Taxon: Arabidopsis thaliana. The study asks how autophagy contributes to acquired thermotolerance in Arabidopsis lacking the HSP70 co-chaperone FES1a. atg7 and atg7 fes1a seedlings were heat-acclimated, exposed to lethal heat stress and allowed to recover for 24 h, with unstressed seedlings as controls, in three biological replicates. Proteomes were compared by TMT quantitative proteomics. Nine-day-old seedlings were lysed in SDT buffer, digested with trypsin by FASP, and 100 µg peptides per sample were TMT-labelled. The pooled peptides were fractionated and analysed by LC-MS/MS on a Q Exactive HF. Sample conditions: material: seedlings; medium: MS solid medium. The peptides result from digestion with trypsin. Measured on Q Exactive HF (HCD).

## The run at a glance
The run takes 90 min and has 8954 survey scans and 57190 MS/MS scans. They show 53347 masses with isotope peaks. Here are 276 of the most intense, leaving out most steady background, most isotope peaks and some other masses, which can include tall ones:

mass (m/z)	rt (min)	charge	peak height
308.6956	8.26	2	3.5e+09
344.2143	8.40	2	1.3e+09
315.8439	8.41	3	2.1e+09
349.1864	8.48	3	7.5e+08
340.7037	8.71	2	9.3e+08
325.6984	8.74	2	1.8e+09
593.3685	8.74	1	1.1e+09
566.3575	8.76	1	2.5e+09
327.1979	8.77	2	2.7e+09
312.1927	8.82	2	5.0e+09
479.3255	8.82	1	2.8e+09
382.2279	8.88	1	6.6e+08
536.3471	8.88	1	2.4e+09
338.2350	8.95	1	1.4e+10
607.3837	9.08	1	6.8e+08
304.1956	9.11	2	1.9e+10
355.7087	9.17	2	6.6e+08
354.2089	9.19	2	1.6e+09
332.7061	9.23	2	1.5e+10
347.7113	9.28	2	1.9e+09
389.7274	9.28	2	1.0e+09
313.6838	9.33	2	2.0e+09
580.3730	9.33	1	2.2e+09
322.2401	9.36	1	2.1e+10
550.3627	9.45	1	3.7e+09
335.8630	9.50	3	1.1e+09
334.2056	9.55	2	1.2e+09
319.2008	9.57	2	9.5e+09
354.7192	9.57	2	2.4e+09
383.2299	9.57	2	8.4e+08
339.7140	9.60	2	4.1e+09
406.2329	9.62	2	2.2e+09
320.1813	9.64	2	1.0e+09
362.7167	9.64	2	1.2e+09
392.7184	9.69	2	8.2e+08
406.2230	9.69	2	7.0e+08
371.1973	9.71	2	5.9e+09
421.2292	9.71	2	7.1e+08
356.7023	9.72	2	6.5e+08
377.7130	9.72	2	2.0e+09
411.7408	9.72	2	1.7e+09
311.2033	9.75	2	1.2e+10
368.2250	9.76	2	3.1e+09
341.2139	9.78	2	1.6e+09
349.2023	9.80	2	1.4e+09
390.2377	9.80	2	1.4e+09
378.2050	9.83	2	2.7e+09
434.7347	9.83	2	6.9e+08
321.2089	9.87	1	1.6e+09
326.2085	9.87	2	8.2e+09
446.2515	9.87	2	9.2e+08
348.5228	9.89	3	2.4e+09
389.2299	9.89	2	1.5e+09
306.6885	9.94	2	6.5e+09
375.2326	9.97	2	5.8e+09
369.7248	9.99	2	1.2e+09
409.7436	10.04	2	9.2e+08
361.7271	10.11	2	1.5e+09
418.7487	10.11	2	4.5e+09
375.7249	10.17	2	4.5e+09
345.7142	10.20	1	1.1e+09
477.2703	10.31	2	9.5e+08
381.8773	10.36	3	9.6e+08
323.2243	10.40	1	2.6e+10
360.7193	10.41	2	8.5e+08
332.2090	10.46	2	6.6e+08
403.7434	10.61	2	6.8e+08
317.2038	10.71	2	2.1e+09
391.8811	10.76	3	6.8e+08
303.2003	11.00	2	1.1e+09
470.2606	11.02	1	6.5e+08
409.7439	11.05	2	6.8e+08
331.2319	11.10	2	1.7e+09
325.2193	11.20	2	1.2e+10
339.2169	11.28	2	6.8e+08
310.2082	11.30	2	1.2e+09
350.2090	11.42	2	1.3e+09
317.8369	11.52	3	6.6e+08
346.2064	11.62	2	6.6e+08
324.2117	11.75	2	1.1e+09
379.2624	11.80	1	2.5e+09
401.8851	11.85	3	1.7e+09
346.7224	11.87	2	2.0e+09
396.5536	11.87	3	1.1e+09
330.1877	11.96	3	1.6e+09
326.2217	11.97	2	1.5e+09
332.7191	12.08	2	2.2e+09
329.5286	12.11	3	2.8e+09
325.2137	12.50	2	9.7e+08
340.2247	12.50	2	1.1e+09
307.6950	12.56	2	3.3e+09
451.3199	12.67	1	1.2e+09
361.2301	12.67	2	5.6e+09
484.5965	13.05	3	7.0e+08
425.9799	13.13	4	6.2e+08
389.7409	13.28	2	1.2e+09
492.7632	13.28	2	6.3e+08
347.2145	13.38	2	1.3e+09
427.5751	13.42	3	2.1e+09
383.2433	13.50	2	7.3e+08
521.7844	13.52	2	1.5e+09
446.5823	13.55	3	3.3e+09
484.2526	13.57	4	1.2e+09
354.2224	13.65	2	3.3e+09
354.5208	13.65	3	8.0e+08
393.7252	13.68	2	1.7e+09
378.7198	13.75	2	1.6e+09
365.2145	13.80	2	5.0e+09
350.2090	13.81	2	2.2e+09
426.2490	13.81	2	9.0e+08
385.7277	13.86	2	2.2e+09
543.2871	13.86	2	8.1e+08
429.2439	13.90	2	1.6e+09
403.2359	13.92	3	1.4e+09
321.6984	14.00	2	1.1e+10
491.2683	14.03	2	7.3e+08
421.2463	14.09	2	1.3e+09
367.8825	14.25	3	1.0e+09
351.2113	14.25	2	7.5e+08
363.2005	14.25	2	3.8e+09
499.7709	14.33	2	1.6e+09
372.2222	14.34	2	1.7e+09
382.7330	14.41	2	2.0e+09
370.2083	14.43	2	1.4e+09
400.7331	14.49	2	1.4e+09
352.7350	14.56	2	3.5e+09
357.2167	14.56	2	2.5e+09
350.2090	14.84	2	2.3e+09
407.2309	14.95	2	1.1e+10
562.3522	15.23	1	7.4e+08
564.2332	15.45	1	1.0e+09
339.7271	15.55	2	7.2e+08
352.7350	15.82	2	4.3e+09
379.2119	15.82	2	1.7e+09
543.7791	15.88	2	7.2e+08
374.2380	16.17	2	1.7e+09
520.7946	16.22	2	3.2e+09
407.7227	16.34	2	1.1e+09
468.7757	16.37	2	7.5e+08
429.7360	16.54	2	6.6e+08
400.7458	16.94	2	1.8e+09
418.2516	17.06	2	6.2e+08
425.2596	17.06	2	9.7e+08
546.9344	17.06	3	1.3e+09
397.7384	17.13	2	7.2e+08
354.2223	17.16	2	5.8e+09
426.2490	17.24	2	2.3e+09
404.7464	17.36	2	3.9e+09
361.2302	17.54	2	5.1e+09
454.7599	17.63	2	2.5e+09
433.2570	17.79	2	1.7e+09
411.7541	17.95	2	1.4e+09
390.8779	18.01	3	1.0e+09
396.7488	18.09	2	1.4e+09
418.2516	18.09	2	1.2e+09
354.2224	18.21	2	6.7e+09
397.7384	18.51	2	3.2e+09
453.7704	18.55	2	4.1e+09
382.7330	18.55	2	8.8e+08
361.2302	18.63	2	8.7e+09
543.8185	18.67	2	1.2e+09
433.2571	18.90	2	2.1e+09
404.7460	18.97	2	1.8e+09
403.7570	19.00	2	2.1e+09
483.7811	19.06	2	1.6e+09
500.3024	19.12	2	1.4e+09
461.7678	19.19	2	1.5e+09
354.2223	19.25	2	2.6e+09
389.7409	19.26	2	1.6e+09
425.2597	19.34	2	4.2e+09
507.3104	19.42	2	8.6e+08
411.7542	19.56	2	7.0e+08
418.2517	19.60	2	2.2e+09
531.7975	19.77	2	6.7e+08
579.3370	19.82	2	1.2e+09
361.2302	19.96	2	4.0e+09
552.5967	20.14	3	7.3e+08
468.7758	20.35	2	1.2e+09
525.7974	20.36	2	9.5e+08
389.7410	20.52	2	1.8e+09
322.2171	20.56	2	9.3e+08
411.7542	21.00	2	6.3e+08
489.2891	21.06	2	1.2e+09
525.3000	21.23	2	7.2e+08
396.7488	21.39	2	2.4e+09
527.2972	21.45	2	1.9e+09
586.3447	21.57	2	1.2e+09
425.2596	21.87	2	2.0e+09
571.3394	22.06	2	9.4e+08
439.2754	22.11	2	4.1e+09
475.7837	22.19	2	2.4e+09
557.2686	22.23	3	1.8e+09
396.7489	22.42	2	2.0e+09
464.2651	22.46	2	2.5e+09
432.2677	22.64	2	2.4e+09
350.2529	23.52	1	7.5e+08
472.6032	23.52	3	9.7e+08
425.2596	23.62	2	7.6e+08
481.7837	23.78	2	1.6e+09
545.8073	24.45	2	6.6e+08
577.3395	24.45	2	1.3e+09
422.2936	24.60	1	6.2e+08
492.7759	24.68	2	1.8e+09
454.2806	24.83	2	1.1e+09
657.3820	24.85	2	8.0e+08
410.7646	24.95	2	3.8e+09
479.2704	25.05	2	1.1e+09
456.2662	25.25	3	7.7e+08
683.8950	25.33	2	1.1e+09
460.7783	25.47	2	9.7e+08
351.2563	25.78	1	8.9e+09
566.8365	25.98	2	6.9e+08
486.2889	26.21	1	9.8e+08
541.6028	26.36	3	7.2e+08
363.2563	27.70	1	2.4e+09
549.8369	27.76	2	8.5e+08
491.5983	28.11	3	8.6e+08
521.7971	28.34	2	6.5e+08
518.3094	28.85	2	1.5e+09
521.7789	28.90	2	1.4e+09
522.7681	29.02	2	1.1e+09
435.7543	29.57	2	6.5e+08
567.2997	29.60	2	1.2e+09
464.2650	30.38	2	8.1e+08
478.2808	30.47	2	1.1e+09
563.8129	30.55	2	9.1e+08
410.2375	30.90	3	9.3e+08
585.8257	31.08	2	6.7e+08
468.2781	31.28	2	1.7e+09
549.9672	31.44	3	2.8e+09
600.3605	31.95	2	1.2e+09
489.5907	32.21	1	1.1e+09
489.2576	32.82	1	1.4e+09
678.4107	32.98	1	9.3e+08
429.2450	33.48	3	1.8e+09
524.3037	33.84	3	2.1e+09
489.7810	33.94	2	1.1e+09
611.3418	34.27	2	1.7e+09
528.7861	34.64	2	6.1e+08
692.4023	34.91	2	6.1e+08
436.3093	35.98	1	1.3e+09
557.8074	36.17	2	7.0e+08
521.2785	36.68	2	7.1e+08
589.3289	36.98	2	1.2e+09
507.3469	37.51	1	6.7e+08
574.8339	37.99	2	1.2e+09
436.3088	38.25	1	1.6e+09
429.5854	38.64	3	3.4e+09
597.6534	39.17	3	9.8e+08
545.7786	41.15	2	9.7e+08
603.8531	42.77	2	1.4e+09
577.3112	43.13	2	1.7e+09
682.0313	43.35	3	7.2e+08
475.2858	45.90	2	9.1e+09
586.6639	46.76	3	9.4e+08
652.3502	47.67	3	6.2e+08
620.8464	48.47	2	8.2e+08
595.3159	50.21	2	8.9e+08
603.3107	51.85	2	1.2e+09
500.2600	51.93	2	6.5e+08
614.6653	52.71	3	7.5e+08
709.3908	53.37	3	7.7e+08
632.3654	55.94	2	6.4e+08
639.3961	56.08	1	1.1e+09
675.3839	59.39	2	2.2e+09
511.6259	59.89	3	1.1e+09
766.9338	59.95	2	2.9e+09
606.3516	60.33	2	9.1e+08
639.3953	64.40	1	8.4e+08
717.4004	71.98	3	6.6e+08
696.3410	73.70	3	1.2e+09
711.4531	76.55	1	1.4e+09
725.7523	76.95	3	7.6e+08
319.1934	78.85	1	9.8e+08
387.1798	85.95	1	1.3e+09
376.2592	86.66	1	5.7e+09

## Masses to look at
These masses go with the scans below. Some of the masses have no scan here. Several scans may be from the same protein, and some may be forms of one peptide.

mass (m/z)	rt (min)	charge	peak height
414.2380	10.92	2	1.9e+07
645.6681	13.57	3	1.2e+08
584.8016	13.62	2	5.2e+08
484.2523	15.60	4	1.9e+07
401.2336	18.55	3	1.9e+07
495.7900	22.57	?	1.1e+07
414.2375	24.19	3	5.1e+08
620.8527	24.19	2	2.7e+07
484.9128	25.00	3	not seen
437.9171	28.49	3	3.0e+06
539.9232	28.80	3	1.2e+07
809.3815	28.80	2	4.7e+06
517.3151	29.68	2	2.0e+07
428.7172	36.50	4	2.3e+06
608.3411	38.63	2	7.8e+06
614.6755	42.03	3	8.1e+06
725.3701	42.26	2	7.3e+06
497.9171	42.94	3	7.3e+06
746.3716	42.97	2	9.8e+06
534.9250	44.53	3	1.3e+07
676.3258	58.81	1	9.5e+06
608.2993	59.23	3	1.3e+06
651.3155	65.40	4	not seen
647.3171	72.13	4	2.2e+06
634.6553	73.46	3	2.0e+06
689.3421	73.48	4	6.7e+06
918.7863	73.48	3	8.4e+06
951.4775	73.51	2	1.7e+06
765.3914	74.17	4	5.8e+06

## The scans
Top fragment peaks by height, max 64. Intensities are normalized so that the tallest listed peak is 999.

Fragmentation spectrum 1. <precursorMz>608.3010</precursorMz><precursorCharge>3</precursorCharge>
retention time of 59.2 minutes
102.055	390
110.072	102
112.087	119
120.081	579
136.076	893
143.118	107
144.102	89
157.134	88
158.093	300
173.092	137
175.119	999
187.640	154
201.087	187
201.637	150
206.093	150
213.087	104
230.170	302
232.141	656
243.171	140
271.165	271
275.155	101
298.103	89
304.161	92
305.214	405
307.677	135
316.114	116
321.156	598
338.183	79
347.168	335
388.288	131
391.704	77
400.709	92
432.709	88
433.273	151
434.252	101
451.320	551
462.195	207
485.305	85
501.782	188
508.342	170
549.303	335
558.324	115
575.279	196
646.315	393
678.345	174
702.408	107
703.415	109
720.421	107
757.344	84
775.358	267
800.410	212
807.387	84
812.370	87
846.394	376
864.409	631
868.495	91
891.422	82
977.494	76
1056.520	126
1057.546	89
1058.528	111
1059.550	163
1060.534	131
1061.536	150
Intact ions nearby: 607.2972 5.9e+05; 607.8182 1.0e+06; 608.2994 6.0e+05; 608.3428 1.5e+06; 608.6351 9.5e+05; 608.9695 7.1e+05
Explained peaks: 175.119 [y1 +R] | 232.141 [y2 +G] | 347.168 [y3 +D] | 462.195 [y4 +D] | 575.279 [y5 +I] | 646.315 [y6 +A] | 775.358 [y7 +E] | 846.394 [y8 +A] | 549.303 [b2 +[TMTpro]-PM[Oxidation]] | 678.345 [b3 +E] | 807.387 [b4 +E] | 864.409 [b5 +G] | 977.494 [b6 +L] | 158.093 [y1-NH3] | 757.344 [y7-H2O] | 485.305 [b2-CH4SO] | 800.410 [b5-CH4SO] | 298.103 [internal-EEG-H2O] | 316.114 [internal-EEG] | 102.055 [Imm-E] | 112.087 [Imm-R-NH3] | 305.214 [tag ion]
First choice: [TMTpro]-PM[Oxidation]EEGLAEAIDDGR (confidence 99%)
From: Elongation factor 2 (LOS1, Q9ASR1)

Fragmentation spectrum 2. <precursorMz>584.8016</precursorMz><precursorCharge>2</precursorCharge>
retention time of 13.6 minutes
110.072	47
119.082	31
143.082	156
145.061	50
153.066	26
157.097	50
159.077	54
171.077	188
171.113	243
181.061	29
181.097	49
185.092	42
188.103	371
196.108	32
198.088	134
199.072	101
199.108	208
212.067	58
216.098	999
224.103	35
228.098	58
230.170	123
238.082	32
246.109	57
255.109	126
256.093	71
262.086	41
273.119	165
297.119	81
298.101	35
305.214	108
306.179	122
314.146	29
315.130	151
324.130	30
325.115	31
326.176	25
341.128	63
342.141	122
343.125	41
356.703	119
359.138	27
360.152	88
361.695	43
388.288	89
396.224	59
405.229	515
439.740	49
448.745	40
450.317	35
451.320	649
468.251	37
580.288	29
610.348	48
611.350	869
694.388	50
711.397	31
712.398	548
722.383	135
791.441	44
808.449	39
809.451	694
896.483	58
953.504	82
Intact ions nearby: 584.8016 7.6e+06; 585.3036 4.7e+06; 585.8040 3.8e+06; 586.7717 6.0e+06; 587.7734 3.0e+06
Explained peaks: 451.320 [y1 +K[TMTpro]] | 611.350 [y2 +C[Carbamidomethyl]] | 712.398 [y3 +T] | 809.451 [y4 +P] | 405.229 [y4++] | 896.483 [y5 +S] | 448.745 [y5++] | 953.504 [y6 +G] | 216.098 [b2 +NT] | 273.119 [b3 +G] | 360.152 [b4 +S] | 694.388 [y3-H2O] | 791.441 [y4-H2O] | 396.224 [y4-H2O++] | 439.740 [y5-H2O++] | 468.251 [y6-H2O++] | 198.088 [b2-H2O] | 199.072 [b2-NH3] | 255.109 [b3-H2O] | 256.093 [b3-NH3] | 342.141 [b4-H2O] | 343.125 [b4-NH3] | 188.103 [a2] | 145.061 [internal-GS] | 157.097 [internal-SP-CO] | 159.077 [internal-TG] | 171.113 [internal-PT-CO] | 181.097 [internal-PT-H2O] | 185.092 [internal-SP] | 199.108 [internal-PT] | 228.098 [internal-TGS-H2O] | 246.109 [internal-TGS] | 262.086 [internal-TC[Carbamidomethyl]] | 341.128 [internal-PTC[Carbamidomethyl]-H2O] | 359.138 [internal-PTC[Carbamidomethyl]] | 305.214 [tag ion]
First choice: NTGSPTC[Carbamidomethyl]K[TMTpro] (confidence 99%)
From: Elongation factor 2 (LOS1, Q9ASR1)

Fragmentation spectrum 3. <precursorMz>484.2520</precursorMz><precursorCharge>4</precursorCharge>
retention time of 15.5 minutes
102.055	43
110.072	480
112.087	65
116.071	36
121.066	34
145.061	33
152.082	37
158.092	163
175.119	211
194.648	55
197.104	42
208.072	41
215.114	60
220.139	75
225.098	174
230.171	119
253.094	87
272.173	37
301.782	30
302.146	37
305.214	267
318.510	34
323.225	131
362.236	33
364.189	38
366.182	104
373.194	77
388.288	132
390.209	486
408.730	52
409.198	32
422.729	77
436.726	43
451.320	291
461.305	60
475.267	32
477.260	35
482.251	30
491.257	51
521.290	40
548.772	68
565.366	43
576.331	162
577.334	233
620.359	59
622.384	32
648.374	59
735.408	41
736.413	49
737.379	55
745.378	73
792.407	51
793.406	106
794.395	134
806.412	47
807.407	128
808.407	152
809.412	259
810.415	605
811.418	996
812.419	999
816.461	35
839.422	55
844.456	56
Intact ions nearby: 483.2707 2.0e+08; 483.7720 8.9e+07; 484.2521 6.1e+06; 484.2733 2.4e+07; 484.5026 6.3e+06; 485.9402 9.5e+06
Explained peaks: 451.320 [y1 +K[TMTpro]] | 565.366 [y2 +N] | 622.384 [y3 +G] | 364.189 [y7+++] | 745.378 [b4] | 373.194 [b4++] | 844.456 [b5 +V] | 422.729 [b5++] | 491.257 [b6++ +H] | 548.772 [b7++ +D] | 366.182 [b7+++] | 409.198 [b8+++ +E] | 482.251 [b6-H2O++] | 102.055 [Imm-E] | 110.072 [Imm-H] | 305.214 [tag ion]
First choice: [TMTpro]-SHSEVHDESGNK[TMTpro] (confidence 99%)
From: Aminomethyltransferase, mitochondrial (GDCST, O65396)

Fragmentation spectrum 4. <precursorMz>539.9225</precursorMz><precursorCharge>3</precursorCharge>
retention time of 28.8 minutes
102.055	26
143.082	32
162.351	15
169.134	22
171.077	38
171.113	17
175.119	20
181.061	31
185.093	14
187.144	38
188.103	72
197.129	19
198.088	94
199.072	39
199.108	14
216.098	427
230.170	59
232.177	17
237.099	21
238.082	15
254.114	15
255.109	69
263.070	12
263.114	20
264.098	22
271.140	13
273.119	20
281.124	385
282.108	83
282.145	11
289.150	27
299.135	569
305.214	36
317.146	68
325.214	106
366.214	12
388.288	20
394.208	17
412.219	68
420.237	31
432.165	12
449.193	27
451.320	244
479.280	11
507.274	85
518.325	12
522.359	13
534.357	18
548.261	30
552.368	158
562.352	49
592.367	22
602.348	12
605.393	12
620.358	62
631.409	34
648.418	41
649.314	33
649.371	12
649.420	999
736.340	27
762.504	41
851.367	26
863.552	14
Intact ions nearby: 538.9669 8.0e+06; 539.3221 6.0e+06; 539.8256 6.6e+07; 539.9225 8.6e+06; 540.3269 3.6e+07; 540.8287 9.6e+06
Explained peaks: 175.119 [y1 +R] | 449.193 [y3 +NC[Carbamidomethyl]] | 548.261 [y4 +V] | 649.314 [y5 +T] | 736.340 [y6 +S] | 851.367 [y7 +D] | 420.237 [b1 +[TMTpro]-D] | 507.274 [b2 +S] | 620.358 [b3 +I] | 432.165 [y3-NH3] | 602.348 [b3-H2O] | 479.280 [a2] | 592.367 [a3] | 305.214 [tag ion]
First choice: [TMTpro]-DSIM[Oxidation]DSTVNC[Carbamidomethyl]R (confidence 90%)
From: Aminomethyltransferase, mitochondrial (GDCST, O65396)

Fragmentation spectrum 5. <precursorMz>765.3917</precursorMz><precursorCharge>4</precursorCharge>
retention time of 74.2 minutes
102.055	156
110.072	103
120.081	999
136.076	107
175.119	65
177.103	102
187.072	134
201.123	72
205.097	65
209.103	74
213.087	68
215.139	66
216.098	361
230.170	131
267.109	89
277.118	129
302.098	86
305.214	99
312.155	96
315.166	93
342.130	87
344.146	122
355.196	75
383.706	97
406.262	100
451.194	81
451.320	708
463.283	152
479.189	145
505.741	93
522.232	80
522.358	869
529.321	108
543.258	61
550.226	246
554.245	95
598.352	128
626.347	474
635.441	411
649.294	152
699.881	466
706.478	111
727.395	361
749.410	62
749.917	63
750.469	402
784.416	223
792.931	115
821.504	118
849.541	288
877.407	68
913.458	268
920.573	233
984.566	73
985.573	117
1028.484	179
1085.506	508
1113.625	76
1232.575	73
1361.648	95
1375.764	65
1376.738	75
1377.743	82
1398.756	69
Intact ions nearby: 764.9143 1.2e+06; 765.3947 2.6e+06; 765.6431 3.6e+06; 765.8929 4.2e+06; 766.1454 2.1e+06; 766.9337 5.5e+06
Explained peaks: 451.320 [y1 +K[TMTpro]] | 522.358 [y2 +A] | 635.441 [y3 +L] | 750.469 [y4 +D] | 849.541 [y5 +V] | 920.573 [y6 +A] | 529.321 [y7++ +H] | 1398.756 [y10 +PDE] | 699.881 [y10++] | 749.410 [y11++ +V] | 792.931 [y12++ +S] | 406.262 [b1 +[TMTpro]-T] | 463.283 [b2 +G] | 626.347 [b3 +Y] | 727.395 [b4 +T] | 784.416 [b5 +G] | 913.458 [b6 +E] | 1028.484 [b7 +D] | 1085.506 [b8 +G] | 1232.575 [b9 +F] | 598.352 [a3] | 177.103 [internal-GF-CO] | 187.072 [internal-GE] | 201.123 [internal-IS] | 205.097 [internal-GF] | 209.103 [internal-HA] | 213.087 [internal-PD] | 267.109 [internal-EH] | 277.118 [internal-FE] | 302.098 [internal-GED] | 312.155 [internal-VPD] | 342.130 [internal-PDE] | 479.189 [internal-PDEH] | 550.226 [internal-PDEHA] | 649.294 [internal-PDEHAV] | 102.055 [Imm-E] | 110.072 [Imm-H] | 120.081 [Imm-F] | 136.076 [Imm-Y] | 305.214 [tag ion] | 749.917 [y11++ isotope]
First choice: [TMTpro]-TGYTGEDGFEISVPDEHAVDLAK[TMTpro] (confidence 99%)
From: Aminomethyltransferase, mitochondrial (GDCST, O65396)

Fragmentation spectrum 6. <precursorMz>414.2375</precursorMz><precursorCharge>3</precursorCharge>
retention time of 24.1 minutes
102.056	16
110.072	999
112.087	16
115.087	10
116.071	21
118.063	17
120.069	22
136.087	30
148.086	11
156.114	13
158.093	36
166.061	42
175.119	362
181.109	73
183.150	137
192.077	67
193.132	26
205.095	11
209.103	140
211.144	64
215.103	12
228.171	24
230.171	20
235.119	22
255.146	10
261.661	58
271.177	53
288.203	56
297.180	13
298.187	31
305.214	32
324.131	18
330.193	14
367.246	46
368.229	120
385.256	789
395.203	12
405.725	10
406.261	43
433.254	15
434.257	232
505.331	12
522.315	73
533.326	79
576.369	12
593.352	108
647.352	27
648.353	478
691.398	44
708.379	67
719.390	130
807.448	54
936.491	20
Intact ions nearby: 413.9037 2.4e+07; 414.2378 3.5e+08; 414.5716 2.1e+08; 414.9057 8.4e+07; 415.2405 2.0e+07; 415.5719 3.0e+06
Explained peaks: 175.119 [y1 +R] | 288.203 [y2 +I] | 385.256 [y3 +P] | 193.132 [y3++] | 522.315 [y4 +H] | 261.661 [y4++] | 593.352 [y5 +A] | 297.180 [y5++] | 708.379 [y6 +D] | 807.448 [y7 +V] | 434.257 [b1 +[TMTpro]-E] | 533.326 [b2 +V] | 648.353 [b3 +D] | 719.390 [b4 +A] | 158.093 [y1-NH3] | 271.177 [y2-NH3] | 367.246 [y3-H2O] | 368.229 [y3-NH3] | 406.261 [a1] | 505.331 [a2] | 691.398 [a4] | 181.109 [internal-AH-CO] | 183.150 [internal-PI-CO] | 209.103 [internal-AH] | 211.144 [internal-PI] | 215.103 [internal-VD] | 235.119 [internal-HP] | 324.131 [internal-DAH] | 102.056 [Imm-E] | 110.072 [Imm-H] | 112.087 [Imm-R-NH3] | 305.214 [tag ion]
First choice: [TMTpro]-EVDAHPIR (confidence 60%); [TMTpro]-EVDAHPLR (confidence 35%)
From: Elongation factor 2 (LOS1, Q9ASR1)

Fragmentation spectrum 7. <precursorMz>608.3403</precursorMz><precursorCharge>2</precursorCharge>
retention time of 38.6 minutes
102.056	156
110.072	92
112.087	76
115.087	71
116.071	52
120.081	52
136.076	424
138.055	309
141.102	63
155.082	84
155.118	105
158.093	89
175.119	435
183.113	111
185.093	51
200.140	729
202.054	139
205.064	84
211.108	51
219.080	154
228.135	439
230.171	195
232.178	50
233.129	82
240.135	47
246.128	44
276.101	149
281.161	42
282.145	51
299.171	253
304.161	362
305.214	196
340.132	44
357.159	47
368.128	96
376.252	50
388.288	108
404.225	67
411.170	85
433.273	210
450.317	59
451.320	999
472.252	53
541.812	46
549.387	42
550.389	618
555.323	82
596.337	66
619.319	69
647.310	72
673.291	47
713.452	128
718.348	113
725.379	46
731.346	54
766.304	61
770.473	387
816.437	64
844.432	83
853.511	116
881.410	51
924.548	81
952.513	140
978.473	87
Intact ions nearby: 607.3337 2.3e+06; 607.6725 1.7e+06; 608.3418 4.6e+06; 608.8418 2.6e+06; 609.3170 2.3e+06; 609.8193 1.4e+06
Explained peaks: 451.320 [y1 +K[TMTpro]] | 550.389 [y2 +V] | 713.452 [y3 +Y] | 770.473 [y4 +G] | 228.135 [b2 +NI] | 299.171 [b3 +A] | 853.511 [y5-CH4SO] | 924.548 [y6-CH4SO] | 211.108 [b2-NH3] | 281.161 [b3-H2O] | 282.145 [b3-NH3] | 200.140 [a2] | 205.064 [internal-M[Oxidation]G] | 219.080 [internal-AM[Oxidation]] | 276.101 [internal-AM[Oxidation]G] | 368.128 [internal-M[Oxidation]GY] | 136.076 [Imm-Y] | 305.214 [tag ion]
First choice: NIAM[Oxidation]GYVK[TMTpro] (confidence 99%)
From: Aminomethyltransferase, mitochondrial (GDCST, O65396)

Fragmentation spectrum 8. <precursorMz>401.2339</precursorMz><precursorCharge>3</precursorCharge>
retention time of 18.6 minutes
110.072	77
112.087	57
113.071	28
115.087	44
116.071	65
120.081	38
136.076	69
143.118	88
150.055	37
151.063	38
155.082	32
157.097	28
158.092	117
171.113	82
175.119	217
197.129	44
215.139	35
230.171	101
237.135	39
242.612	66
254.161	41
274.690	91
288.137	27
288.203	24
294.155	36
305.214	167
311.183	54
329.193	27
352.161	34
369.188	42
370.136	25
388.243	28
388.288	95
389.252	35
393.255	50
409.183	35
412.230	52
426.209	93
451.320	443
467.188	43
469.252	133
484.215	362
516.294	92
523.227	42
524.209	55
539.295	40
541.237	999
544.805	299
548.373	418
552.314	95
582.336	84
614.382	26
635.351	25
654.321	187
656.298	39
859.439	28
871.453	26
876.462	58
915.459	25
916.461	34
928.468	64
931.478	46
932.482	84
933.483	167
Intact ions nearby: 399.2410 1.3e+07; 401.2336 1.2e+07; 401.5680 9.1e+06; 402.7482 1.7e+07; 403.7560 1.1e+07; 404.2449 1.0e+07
Explained peaks: 451.320 [y1 +K[TMTpro]] | 548.373 [y2 +P] | 274.690 [y2++] | 516.294 [y6++] | 544.805 [y7++ +G] | 171.113 [b2 +IG] | 539.295 [b5 +PRD] | 654.321 [b6 +D] | 143.118 [a2] | 311.183 [internal-GPR] | 369.188 [internal-PRD] | 426.209 [internal-GPRD] | 484.215 [internal-PRDD] | 112.087 [Imm-R-NH3] | 305.214 [tag ion]
First choice: IGPRDDPK[TMTpro] (confidence 98%)
From: Elongation factor 2 (LOS1, Q9ASR1)

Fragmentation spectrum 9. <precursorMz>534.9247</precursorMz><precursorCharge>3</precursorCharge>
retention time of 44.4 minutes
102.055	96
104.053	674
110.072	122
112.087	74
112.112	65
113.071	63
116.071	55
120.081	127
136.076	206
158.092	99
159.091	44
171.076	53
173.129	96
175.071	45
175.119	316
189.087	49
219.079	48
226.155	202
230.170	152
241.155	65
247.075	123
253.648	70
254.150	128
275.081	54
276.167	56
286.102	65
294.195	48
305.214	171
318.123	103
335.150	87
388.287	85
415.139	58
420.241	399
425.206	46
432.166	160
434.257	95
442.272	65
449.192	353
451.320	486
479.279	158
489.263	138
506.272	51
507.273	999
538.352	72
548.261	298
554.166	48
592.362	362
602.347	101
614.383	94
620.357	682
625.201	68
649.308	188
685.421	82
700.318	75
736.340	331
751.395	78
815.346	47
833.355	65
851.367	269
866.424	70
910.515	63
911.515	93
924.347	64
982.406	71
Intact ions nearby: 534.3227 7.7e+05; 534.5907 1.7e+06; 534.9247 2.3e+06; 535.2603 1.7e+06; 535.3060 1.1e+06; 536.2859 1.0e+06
Explained peaks: 175.119 [y1 +R] | 335.150 [y2 +C[Carbamidomethyl]] | 449.192 [y3 +N] | 548.261 [y4 +V] | 649.308 [y5 +T] | 736.340 [y6 +S] | 851.367 [y7 +D] | 982.406 [y8 +M] | 420.241 [b1 +[TMTpro]-D] | 507.273 [b2 +S] | 620.357 [b3 +I] | 751.395 [b4 +M] | 866.424 [b5 +D] | 158.092 [y1-NH3] | 318.123 [y2-NH3] | 432.166 [y3-NH3] | 833.355 [y7-H2O] | 489.263 [b2-H2O] | 602.347 [b3-H2O] | 479.279 [a2] | 592.362 [a3] | 171.076 [internal-ST-H2O] | 189.087 [internal-ST] | 219.079 [internal-MD-CO] | 247.075 [internal-MD] | 275.081 [internal-NC[Carbamidomethyl]] | 104.053 [Imm-M] | 112.087 [Imm-R-NH3] | 305.214 [tag ion]
First choice: [TMTpro]-DSIMDSTVNC[Carbamidomethyl]R isolated at M+1 (confidence 99%)
From: Aminomethyltransferase, mitochondrial (GDCST, O65396)

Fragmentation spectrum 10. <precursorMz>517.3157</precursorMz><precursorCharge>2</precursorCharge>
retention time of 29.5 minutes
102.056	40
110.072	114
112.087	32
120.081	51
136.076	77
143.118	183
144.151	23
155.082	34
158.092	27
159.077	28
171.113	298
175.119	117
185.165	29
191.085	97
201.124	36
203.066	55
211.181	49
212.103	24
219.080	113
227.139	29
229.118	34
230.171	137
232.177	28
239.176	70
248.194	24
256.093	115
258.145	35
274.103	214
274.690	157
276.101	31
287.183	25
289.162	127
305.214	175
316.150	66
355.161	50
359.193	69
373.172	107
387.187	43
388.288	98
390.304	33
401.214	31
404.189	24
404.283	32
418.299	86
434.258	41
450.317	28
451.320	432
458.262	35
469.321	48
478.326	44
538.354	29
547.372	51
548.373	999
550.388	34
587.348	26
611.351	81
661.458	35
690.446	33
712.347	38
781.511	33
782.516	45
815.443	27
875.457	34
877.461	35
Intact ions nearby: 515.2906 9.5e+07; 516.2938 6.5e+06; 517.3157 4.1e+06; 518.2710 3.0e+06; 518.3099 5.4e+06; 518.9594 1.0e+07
Explained peaks: 451.320 [y1 +K[TMTpro]] | 548.373 [y2 +P] | 661.458 [y3 +L] | 171.113 [b2 +VA] | 258.145 [b3 +S] | 373.172 [b4 +D] | 355.161 [b4-H2O] | 143.118 [a2] | 256.093 [internal-ASD-H2O] | 274.103 [internal-ASD] | 316.150 [internal-SDL] | 387.187 [internal-ASDL] | 305.214 [tag ion]
First choice: VASDLPK[TMTpro] (confidence 95%)
From: Elongation factor 2 (LOS1, Q9ASR1)

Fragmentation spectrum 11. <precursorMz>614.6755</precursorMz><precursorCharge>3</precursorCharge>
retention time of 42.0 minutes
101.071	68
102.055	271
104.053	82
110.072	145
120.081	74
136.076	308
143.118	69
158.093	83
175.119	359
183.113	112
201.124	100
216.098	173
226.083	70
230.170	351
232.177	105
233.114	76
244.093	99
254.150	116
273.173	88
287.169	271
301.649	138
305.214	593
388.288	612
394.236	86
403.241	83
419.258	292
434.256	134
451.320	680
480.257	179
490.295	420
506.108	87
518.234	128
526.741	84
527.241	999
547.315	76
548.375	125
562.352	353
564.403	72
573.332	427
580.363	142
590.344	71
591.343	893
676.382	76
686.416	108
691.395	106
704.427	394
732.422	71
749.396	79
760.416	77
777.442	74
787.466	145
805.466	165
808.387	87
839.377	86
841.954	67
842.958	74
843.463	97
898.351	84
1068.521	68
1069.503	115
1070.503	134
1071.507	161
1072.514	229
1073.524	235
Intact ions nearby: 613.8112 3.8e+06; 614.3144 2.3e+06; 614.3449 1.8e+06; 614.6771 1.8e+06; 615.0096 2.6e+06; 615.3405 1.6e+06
Explained peaks: 233.114 [y2 +VD] | 419.258 [b1 +[TMTpro]-N] | 490.295 [b2 +A] | 591.343 [b3 +T] | 704.427 [b4 +L] | 573.332 [b3-H2O] | 686.416 [b4-H2O] | 787.466 [b5-H2O] | 732.422 [b8-NH3++] | 691.395 [internal-EK[TMTpro]E] | 777.442 [internal-TNEK[TMTpro]] | 102.055 [Imm-E] | 305.214 [tag ion]
First choice: [TMTpro]-NATLTNEK[TMTpro]EVD (confidence 99%)
From: Elongation factor 2 (LOS1, Q9ASR1)

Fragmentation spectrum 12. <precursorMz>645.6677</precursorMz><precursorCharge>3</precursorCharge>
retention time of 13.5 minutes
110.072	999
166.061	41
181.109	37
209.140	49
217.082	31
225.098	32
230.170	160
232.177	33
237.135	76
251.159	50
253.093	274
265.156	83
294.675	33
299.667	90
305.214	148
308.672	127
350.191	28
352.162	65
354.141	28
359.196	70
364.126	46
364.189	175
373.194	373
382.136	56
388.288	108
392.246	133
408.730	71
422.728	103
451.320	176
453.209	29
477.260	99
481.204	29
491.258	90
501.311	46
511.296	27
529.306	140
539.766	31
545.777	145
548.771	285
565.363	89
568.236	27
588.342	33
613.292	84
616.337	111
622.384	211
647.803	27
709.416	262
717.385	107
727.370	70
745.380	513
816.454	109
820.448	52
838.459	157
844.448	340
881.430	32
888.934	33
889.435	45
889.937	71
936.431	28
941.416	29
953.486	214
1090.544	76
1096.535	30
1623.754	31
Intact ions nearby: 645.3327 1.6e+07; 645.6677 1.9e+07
Explained peaks: 451.320 [y1 +K[TMTpro]] | 565.363 [y2 +N] | 622.384 [y3 +G] | 709.416 [y4 +S] | 838.459 [y5 +E] | 953.486 [y6 +D] | 1090.544 [y7 +H] | 545.777 [y7++] | 392.246 [b1 +[TMTpro]-S] | 529.306 [b2 +H] | 265.156 [b2++] | 616.337 [b3 +S] | 308.672 [b3++] | 745.380 [b4 +E] | 373.194 [b4++] | 844.448 [b5 +V] | 422.728 [b5++] | 491.258 [b6++ +H] | 1096.535 [b7 +D] | 548.771 [b7++] | 613.292 [b8++ +E] | 820.448 [y5-H2O] | 511.296 [b2-H2O] | 299.667 [b3-H2O++] | 727.370 [b4-H2O] | 364.189 [b4-H2O++] | 539.766 [b7-H2O++] | 647.803 [b9-H2O++] | 501.311 [a2] | 588.342 [a3] | 717.385 [a4] | 816.454 [a5] | 209.140 [internal-VH-CO] | 217.082 [internal-SE] | 225.098 [internal-HS] | 237.135 [internal-VH] | 253.093 [internal-HD] | 352.162 [internal-VHD] | 354.141 [internal-HSE] | 364.126 [internal-HDE-H2O] | 382.136 [internal-HDE] | 453.209 [internal-HSEV] | 481.204 [internal-EVHD] | 110.072 [Imm-H] | 305.214 [tag ion]
First choice: [TMTpro]-SHSEVHDESGNK[TMTpro] isolated at M+1 (confidence 99%)
From: Aminomethyltransferase, mitochondrial (GDCST, O65396)

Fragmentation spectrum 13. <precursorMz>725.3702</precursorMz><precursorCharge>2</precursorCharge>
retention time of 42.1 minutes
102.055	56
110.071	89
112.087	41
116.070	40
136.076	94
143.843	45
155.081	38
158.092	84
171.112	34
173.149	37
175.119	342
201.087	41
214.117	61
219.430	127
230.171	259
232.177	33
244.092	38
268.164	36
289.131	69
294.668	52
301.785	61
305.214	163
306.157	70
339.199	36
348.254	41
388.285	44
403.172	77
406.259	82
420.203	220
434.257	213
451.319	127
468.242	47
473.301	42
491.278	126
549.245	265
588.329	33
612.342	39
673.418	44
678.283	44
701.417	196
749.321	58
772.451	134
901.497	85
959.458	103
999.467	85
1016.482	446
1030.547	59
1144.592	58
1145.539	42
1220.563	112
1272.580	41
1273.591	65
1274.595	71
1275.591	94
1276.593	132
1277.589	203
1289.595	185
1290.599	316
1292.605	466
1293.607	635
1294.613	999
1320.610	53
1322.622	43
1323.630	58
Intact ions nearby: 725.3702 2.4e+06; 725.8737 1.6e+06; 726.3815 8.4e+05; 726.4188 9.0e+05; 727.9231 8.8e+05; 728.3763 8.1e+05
Explained peaks: 175.119 [y1 +R] | 306.157 [y2 +M] | 420.203 [y3 +N] | 549.245 [y4 +E] | 678.283 [y5 +E] | 749.321 [y6 +A] | 959.458 [y8 +PL] | 1016.482 [y9 +G] | 434.257 [b1 +[TMTpro]-E] | 491.278 [b2 +G] | 588.329 [b3 +P] | 701.417 [b4 +L] | 772.451 [b5 +A] | 901.497 [b6 +E] | 1030.547 [b7 +E] | 1144.592 [b8 +N] | 158.092 [y1-NH3] | 289.131 [y2-NH3] | 403.172 [y3-NH3] | 999.467 [y9-NH3] | 406.259 [a1] | 673.418 [a4] | 268.164 [internal-GPL] | 102.055 [Imm-E] | 112.087 [Imm-R-NH3] | 305.214 [tag ion]
First choice: [TMTpro]-EGPLAEENMR (confidence 99%)
From: Elongation factor 2 (LOS1, Q9ASR1)

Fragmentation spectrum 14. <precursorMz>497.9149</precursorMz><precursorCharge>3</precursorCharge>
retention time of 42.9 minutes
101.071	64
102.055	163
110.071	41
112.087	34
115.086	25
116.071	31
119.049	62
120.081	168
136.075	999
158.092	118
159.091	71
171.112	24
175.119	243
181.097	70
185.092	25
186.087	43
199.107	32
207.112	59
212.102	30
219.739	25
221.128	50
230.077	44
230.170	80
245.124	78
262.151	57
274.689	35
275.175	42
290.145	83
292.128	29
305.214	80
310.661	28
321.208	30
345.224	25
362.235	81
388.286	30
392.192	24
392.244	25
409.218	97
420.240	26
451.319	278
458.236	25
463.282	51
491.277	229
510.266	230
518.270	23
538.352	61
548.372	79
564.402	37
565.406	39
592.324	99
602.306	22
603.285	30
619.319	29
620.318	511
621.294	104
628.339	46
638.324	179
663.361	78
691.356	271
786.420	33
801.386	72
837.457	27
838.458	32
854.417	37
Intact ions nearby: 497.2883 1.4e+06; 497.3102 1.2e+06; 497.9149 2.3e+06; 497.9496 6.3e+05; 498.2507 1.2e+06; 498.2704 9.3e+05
Explained peaks: 175.119 [y1 +R] | 262.151 [y2 +S] | 409.218 [y3 +F] | 510.266 [y4 +T] | 638.324 [y5 +Q] | 801.386 [y6 +Y] | 362.235 [b1 +[TMTpro]-G] | 491.277 [b2 +E] | 620.318 [b3 +E] | 691.356 [b4 +A] | 854.417 [b5 +Y] | 158.092 [y1-NH3] | 245.124 [y2-NH3] | 392.192 [y3-NH3] | 621.294 [y5-NH3] | 310.661 [y5-H2O++] | 602.306 [b3-H2O] | 463.282 [a2] | 592.324 [a3] | 663.361 [a4] | 292.128 [internal-YQ] | 101.071 [Imm-Q] | 102.055 [Imm-E] | 112.087 [Imm-R-NH3] | 120.081 [Imm-F] | 136.075 [Imm-Y] | 305.214 [tag ion]
First choice: [TMTpro]-GEEAYQTFSR (confidence 90%)
From: Elongation factor 2 (LOS1, Q9ASR1)

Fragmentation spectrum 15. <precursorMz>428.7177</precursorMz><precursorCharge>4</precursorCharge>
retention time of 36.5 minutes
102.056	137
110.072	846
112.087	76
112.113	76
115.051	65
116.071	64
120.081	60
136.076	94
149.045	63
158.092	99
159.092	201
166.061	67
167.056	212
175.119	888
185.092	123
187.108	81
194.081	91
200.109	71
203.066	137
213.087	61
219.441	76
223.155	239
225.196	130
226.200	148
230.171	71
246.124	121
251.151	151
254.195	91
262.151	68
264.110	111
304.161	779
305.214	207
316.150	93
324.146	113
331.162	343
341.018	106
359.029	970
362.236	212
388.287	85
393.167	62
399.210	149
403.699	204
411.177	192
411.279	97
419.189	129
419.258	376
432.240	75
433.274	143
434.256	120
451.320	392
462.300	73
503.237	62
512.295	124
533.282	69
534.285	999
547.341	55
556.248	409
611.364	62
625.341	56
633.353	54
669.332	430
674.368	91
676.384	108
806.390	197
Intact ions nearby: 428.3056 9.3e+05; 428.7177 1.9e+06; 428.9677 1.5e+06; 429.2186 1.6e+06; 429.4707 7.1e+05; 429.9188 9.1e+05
Explained peaks: 175.119 [y1 +R] | 304.161 [y2 +E] | 419.189 [y3 +D] | 556.248 [y4 +H] | 669.332 [y5 +I] | 806.390 [y6 +H] | 403.699 [y6++] | 362.236 [b1 +[TMTpro]-G] | 419.258 [b2 +G] | 534.285 [b3 +D] | 633.353 [b4 +V] | 158.092 [y1-NH3] | 187.108 [internal-VS] | 223.155 [internal-HI-CO] | 251.151 [internal-HI] | 324.146 [internal-WH] | 393.167 [internal-SWH-H2O] | 411.177 [internal-SWH] | 503.237 [internal-HIHD] | 102.056 [Imm-E] | 110.072 [Imm-H] | 112.087 [Imm-R-NH3] | 159.092 [Imm-W] | 305.214 [tag ion]
First choice: [TMTpro]-GGDVSWHIHDER (confidence 99%)
From: Aminomethyltransferase, mitochondrial (GDCST, O65396)

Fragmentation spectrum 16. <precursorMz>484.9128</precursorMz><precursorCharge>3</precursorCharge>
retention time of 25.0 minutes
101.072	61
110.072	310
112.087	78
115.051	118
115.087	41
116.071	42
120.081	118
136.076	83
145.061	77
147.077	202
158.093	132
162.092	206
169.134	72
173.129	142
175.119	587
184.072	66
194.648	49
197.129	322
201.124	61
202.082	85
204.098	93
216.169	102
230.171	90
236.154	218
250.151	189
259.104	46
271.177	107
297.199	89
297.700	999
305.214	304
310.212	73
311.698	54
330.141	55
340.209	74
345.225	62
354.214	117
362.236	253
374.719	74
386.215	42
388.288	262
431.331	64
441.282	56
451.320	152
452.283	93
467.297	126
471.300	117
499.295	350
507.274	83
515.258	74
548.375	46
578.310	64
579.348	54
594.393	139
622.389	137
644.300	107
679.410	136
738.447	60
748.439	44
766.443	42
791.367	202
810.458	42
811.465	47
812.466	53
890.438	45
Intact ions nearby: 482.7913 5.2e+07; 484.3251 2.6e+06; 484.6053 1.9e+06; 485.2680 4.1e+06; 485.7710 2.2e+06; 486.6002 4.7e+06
Explained peaks: no ion series assigned
First choice: unknown

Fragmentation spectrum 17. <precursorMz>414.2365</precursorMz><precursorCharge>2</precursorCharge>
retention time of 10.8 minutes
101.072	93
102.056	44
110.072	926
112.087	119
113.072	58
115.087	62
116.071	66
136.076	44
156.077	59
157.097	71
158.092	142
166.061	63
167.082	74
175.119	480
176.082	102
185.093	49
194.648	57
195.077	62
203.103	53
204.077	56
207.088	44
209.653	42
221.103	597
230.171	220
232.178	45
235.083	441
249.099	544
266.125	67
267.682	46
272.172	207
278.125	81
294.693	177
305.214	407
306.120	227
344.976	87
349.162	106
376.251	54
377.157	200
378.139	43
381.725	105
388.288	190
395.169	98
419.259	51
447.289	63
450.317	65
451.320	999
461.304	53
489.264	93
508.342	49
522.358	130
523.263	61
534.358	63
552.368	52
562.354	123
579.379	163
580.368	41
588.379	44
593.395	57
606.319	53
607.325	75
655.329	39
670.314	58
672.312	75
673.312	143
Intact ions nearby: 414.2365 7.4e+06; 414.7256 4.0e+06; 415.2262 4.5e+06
Explained peaks: no ion series assigned
First choice: unidentified

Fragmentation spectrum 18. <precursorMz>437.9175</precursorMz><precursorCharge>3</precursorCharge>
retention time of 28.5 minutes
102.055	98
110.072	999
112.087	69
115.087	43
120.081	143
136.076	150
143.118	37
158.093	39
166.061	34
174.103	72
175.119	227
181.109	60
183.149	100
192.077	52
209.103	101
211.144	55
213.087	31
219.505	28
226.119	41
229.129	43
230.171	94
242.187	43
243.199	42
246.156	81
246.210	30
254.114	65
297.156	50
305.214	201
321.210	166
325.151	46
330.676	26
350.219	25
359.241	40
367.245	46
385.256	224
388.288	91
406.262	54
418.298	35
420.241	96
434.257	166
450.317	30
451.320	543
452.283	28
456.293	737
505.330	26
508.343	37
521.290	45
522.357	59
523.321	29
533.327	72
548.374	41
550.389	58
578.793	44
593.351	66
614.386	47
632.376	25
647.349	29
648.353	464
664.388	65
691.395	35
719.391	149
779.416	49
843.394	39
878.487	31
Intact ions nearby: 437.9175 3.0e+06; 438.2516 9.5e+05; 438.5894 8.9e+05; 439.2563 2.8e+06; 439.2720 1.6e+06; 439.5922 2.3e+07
Explained peaks: 246.156 [y2 +RA] | 359.241 [y3 +I] | 456.293 [y4 +P] | 593.351 [y5 +H] | 664.388 [y6 +A] | 779.416 [y7 +D] | 878.487 [y8 +V] | 434.257 [b1 +[TMTpro]-E] | 533.327 [b2 +V] | 648.353 [b3 +D] | 719.391 [b4 +A] | 229.129 [y2-NH3] | 406.262 [a1] | 505.330 [a2] | 691.395 [a4] | 181.109 [internal-AH-CO] | 183.149 [internal-PI-CO] | 209.103 [internal-AH] | 211.144 [internal-PI] | 367.245 [internal-PIR] | 102.055 [Imm-E] | 110.072 [Imm-H] | 112.087 [Imm-R-NH3] | 305.214 [tag ion]
First choice: [TMTpro]-EVDAHPIRA (confidence 75%); [TMTpro]-EVDAHPLRA (confidence 25%)
From: Elongation factor 2 (LOS1, Q9ASR1)

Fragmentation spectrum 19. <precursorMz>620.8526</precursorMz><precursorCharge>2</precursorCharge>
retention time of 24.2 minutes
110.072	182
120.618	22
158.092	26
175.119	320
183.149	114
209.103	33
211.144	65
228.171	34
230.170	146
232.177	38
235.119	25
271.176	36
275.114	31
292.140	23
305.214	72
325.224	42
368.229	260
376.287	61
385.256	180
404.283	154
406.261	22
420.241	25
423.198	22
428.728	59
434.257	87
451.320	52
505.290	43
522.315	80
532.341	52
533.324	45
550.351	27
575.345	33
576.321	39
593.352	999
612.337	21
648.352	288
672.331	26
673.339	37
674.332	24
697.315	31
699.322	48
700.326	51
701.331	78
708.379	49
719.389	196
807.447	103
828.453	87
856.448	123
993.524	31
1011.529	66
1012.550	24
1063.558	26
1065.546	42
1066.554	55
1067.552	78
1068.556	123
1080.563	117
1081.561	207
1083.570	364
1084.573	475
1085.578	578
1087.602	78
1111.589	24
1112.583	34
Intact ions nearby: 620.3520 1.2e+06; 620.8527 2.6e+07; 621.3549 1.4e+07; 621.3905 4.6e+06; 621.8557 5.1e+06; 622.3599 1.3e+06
Explained peaks: 175.119 [y1 +R] | 385.256 [y3 +PI] | 522.315 [y4 +H] | 593.352 [y5 +A] | 708.379 [y6 +D] | 807.447 [y7 +V] | 434.257 [b1 +[TMTpro]-E] | 533.324 [b2 +V] | 648.352 [b3 +D] | 719.389 [b4 +A] | 856.448 [b5 +H] | 428.728 [b5++] | 158.092 [y1-NH3] | 271.176 [y2-NH3] | 368.229 [y3-NH3] | 505.290 [y4-NH3] | 576.321 [y5-NH3] | 406.261 [a1] | 828.453 [a5] | 612.337 [p-NH3++] | 183.149 [internal-PI-CO] | 209.103 [internal-AH] | 211.144 [internal-PI] | 235.119 [internal-HP] | 423.198 [internal-VDAH] | 110.072 [Imm-H] | 305.214 [tag ion]
First choice: [TMTpro]-EVDAHPIR (confidence 60%); [TMTpro]-EVDAHPLR (confidence 35%)
From: Elongation factor 2 (LOS1, Q9ASR1)

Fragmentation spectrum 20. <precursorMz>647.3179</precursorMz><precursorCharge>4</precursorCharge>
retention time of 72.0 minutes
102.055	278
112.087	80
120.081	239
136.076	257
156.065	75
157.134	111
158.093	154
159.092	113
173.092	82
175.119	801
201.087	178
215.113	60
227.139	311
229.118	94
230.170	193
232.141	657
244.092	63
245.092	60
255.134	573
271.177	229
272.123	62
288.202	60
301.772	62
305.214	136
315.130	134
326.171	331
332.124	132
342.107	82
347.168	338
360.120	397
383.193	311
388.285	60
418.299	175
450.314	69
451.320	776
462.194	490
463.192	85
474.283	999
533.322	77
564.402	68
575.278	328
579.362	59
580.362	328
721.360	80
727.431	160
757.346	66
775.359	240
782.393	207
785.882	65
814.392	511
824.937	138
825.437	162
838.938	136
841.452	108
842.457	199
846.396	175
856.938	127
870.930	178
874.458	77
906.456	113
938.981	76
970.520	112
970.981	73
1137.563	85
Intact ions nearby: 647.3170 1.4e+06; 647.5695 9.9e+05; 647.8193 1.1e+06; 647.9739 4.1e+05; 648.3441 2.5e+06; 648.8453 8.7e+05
Compared with scan 1, the neutral mass is about 763.36 Da heavier. The peaks in common include that scan's y1, y2, y3, y4, y5, y7 and y8.
Explained peaks: 175.119 [y1 +R] | 232.141 [y2 +G] | 347.168 [y3 +D] | 462.194 [y4 +D] | 575.278 [y5 +I] | 775.359 [y7 +EA] | 846.396 [y8 +A] | 418.299 [b1 +[TMTpro]-L] | 841.452 [b4 +YME] | 721.360 [b9++] | 785.882 [b10++ +E] | 814.392 [b11++ +G] | 870.930 [b12++ +L] | 906.456 [b13++ +A] | 970.981 [b14++ +E] | 158.093 [y1-NH3] | 215.113 [y2-NH3] | 757.346 [y7-H2O] | 272.123 [internal-AEA] | 102.055 [Imm-E] | 112.087 [Imm-R-NH3] | 136.076 [Imm-Y] | 305.214 [tag ion]
First choice: [TMTpro]-LYMEARPM[Oxidation]EEGLAEAIDDGR (confidence 70%); [TMTpro]-LYM[Oxidation]EARPMEEGLAEAIDDGR (confidence 25%)
From: Elongation factor 2 (LOS1, Q9ASR1)

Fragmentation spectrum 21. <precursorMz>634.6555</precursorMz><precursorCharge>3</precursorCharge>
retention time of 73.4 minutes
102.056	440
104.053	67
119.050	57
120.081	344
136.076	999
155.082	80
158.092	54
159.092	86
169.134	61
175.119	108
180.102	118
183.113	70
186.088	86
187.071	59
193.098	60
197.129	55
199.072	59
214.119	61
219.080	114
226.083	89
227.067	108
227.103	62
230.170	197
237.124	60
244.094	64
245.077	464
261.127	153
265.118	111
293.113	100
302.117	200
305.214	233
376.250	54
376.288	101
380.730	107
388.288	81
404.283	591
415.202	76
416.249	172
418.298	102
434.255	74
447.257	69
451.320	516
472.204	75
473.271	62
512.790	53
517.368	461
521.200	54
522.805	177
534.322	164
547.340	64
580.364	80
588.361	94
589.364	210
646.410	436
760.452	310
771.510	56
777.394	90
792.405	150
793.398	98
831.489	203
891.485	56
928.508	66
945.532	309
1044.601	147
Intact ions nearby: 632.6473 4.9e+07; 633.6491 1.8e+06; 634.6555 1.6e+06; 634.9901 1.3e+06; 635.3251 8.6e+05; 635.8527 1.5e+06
Explained peaks: 404.283 [b1 +[TMTpro]-V] | 517.368 [b2 +I] | 646.410 [b3 +E] | 760.452 [b4 +N] | 831.489 [b5 +A] | 945.532 [b6 +N] | 1044.601 [b7 +V] | 245.077 [y2-H2O] | 928.508 [b6-NH3] | 376.288 [a1] | 158.092 [internal-NA-CO] | 186.088 [internal-NA] | 214.119 [internal-NV] | 219.080 [internal-M[Oxidation]A] | 226.083 [internal-EN-H2O] | 237.124 [internal-TY-CO] | 244.094 [internal-EN] | 261.127 [internal-IM[Oxidation]] | 265.118 [internal-TY] | 293.113 [internal-YE] | 102.056 [Imm-E] | 104.053 [Imm-M] | 136.076 [Imm-Y] | 305.214 [tag ion]
First choice: [TMTpro]-VIENANVIM[Oxidation]ATYED (confidence 99%)
From: Elongation factor 2 (LOS1, Q9ASR1)

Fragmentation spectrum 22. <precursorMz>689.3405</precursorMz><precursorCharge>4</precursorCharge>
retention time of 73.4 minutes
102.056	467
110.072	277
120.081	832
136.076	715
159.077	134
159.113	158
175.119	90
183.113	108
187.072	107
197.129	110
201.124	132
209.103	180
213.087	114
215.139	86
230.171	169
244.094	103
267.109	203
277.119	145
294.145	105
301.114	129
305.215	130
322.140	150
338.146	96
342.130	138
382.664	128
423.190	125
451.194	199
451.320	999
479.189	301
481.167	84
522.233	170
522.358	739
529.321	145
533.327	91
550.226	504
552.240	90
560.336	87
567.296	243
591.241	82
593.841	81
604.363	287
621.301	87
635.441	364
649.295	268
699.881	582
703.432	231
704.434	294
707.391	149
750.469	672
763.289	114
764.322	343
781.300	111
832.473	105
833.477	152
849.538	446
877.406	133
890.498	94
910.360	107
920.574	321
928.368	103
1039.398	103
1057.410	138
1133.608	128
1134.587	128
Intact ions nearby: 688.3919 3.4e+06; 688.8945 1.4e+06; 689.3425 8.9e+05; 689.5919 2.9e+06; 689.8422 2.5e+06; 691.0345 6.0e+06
Against scan 5, this peptide measures about 304.20 Da lighter. Shared peaks include scan 5's y1, y2, y3, y4, y5, y6, y7++ and y10++. Moved by the same mass: that scan's b2 to 159.077, b3 to 322.140, b4 to 423.190, b8 to 781.300, b9 to 928.368.
Explained peaks: 451.320 [y1 +K[TMTpro]] | 522.358 [y2 +A] | 635.441 [y3 +L] | 750.469 [y4 +D] | 849.538 [y5 +V] | 920.574 [y6 +A] | 529.321 [y7++ +H] | 593.841 [y8++ +E] | 699.881 [y10++ +PD] | 159.077 [b2 +TG] | 322.140 [b3 +Y] | 423.190 [b4 +T] | 781.300 [b8] | 928.368 [b9 +F] | 1057.410 [b10 +E] | 591.241 [b6-H2O] | 763.289 [b8-H2O] | 910.360 [b9-H2O] | 1039.398 [b10-H2O] | 294.145 [a3] | 183.113 [internal-IS-H2O] | 187.072 [internal-GE] | 197.129 [internal-VP] | 201.124 [internal-IS] | 209.103 [internal-HA] | 213.087 [internal-PD] | 267.109 [internal-EH] | 277.119 [internal-FE] | 338.146 [internal-EHA] | 342.130 [internal-PDE] | 479.189 [internal-PDEH] | 550.226 [internal-PDEHA] | 649.295 [internal-PDEHAV] | 102.056 [Imm-E] | 110.072 [Imm-H] | 120.081 [Imm-F] | 136.076 [Imm-Y] | 305.215 [tag ion]
First choice: TGYTGEDGFEISVPDEHAVDLAK[TMTpro] (confidence 99%)
From: Aminomethyltransferase, mitochondrial (GDCST, O65396)

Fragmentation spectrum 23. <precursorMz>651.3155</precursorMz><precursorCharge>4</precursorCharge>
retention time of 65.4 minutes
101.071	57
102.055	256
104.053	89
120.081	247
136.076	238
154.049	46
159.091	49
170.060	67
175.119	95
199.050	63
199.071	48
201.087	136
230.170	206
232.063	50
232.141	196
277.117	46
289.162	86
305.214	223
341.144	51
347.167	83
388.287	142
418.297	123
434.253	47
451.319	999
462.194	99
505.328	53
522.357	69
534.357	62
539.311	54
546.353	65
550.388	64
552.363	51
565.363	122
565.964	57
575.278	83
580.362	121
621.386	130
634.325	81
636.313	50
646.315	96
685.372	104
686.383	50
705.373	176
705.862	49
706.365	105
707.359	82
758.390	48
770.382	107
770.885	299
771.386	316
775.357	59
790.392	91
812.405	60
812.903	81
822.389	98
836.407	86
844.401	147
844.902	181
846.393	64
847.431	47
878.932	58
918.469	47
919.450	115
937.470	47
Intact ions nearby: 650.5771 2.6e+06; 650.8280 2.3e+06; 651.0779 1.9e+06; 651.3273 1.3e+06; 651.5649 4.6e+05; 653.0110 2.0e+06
Compared with scan 1, the neutral mass is about 779.35 Da heavier. Recurring here: that scan's y1, y2, y3, y4, y5, y6, y7 and y8.
Explained peaks: 175.119 [y1 +R] | 232.141 [y2 +G] | 347.167 [y3 +D] | 462.194 [y4 +D] | 575.278 [y5 +I] | 646.315 [y6 +A] | 775.357 [y7 +E] | 846.393 [y8 +A] | 418.297 [b1 +[TMTpro]-L] | 822.389 [b11++] | 878.932 [b12++ +L] | 102.055 [Imm-E] | 104.053 [Imm-M] | 136.076 [Imm-Y] | 305.214 [tag ion]
First choice: [TMTpro]-LYM[Oxidation]EARPM[Oxidation]EEGLAEAIDDGR (confidence 99%)
From: Elongation factor 2 (LOS1, Q9ASR1)

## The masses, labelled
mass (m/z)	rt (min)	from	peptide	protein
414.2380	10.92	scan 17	unknown	-
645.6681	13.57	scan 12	[TMTpro]-SHSEVHDESGNK[TMTpro] isolated at M+1	GDCST
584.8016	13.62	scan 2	NTGSPTC[Carbamidomethyl]K[TMTpro]	LOS1
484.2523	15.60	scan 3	[TMTpro]-SHSEVHDESGNK[TMTpro]	GDCST
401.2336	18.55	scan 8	IGPRDDPK[TMTpro]	LOS1
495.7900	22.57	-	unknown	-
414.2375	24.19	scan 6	[TMTpro]-EVDAHPIR (I or L uncertain)	LOS1
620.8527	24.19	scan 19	[TMTpro]-EVDAHPIR (I or L uncertain)	LOS1
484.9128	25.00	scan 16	unknown	-
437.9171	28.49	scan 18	[TMTpro]-EVDAHPIRA (I or L uncertain)	LOS1
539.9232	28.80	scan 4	[TMTpro]-DSIM[Oxidation]DSTVNC[Carbamidomethyl]R	GDCST
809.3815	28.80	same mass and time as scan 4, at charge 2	[TMTpro]-DSIM[Oxidation]DSTVNC[Carbamidomethyl]R	GDCST
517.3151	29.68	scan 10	VASDLPK[TMTpro]	LOS1
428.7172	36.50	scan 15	[TMTpro]-GGDVSWHIHDER	GDCST
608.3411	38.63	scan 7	NIAM[Oxidation]GYVK[TMTpro]	GDCST
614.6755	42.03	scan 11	[TMTpro]-NATLTNEK[TMTpro]EVD	LOS1
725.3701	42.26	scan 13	[TMTpro]-EGPLAEENMR	LOS1
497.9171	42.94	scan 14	[TMTpro]-GEEAYQTFSR	LOS1
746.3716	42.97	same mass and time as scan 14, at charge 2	[TMTpro]-GEEAYQTFSR	LOS1
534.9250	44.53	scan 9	[TMTpro]-DSIMDSTVNC[Carbamidomethyl]R isolated at M+1	GDCST
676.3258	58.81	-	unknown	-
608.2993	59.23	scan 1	[TMTpro]-PM[Oxidation]EEGLAEAIDDGR	LOS1
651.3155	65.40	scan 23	[TMTpro]-LYM[Oxidation]EARPM[Oxidation]EEGLAEAIDDGR	LOS1
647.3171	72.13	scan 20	[TMTpro]-LYMEARPM[Oxidation]EEGLAEAIDDGR (site uncertain)	LOS1
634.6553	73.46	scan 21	[TMTpro]-VIENANVIM[Oxidation]ATYED	LOS1
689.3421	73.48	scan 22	TGYTGEDGFEISVPDEHAVDLAK[TMTpro]	GDCST
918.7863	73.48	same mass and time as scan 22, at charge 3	TGYTGEDGFEISVPDEHAVDLAK[TMTpro]	GDCST
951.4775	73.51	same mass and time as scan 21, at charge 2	[TMTpro]-VIENANVIM[Oxidation]ATYED	LOS1
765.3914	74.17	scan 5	[TMTpro]-TGYTGEDGFEISVPDEHAVDLAK[TMTpro]	GDCST

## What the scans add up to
- Scans 1, 2, 6, 8, 10, 11, 13, 14, 18, 19, 20, 21 and 23: 11 peptides of Elongation factor 2 (LOS1, Q9ASR1). These scans cover residues 171-194, 261-268, 464-480, 497-503, 587-614 and 674-683 of its 843 residues.
- Scans 3, 4, 5, 7, 9, 12, 15 and 22: 5 peptides of Aminomethyltransferase, mitochondrial (GDCST, O65396). These scans cover residues 66-76, 170-181, 226-248, 337-348 and 364-371 of its 408 residues.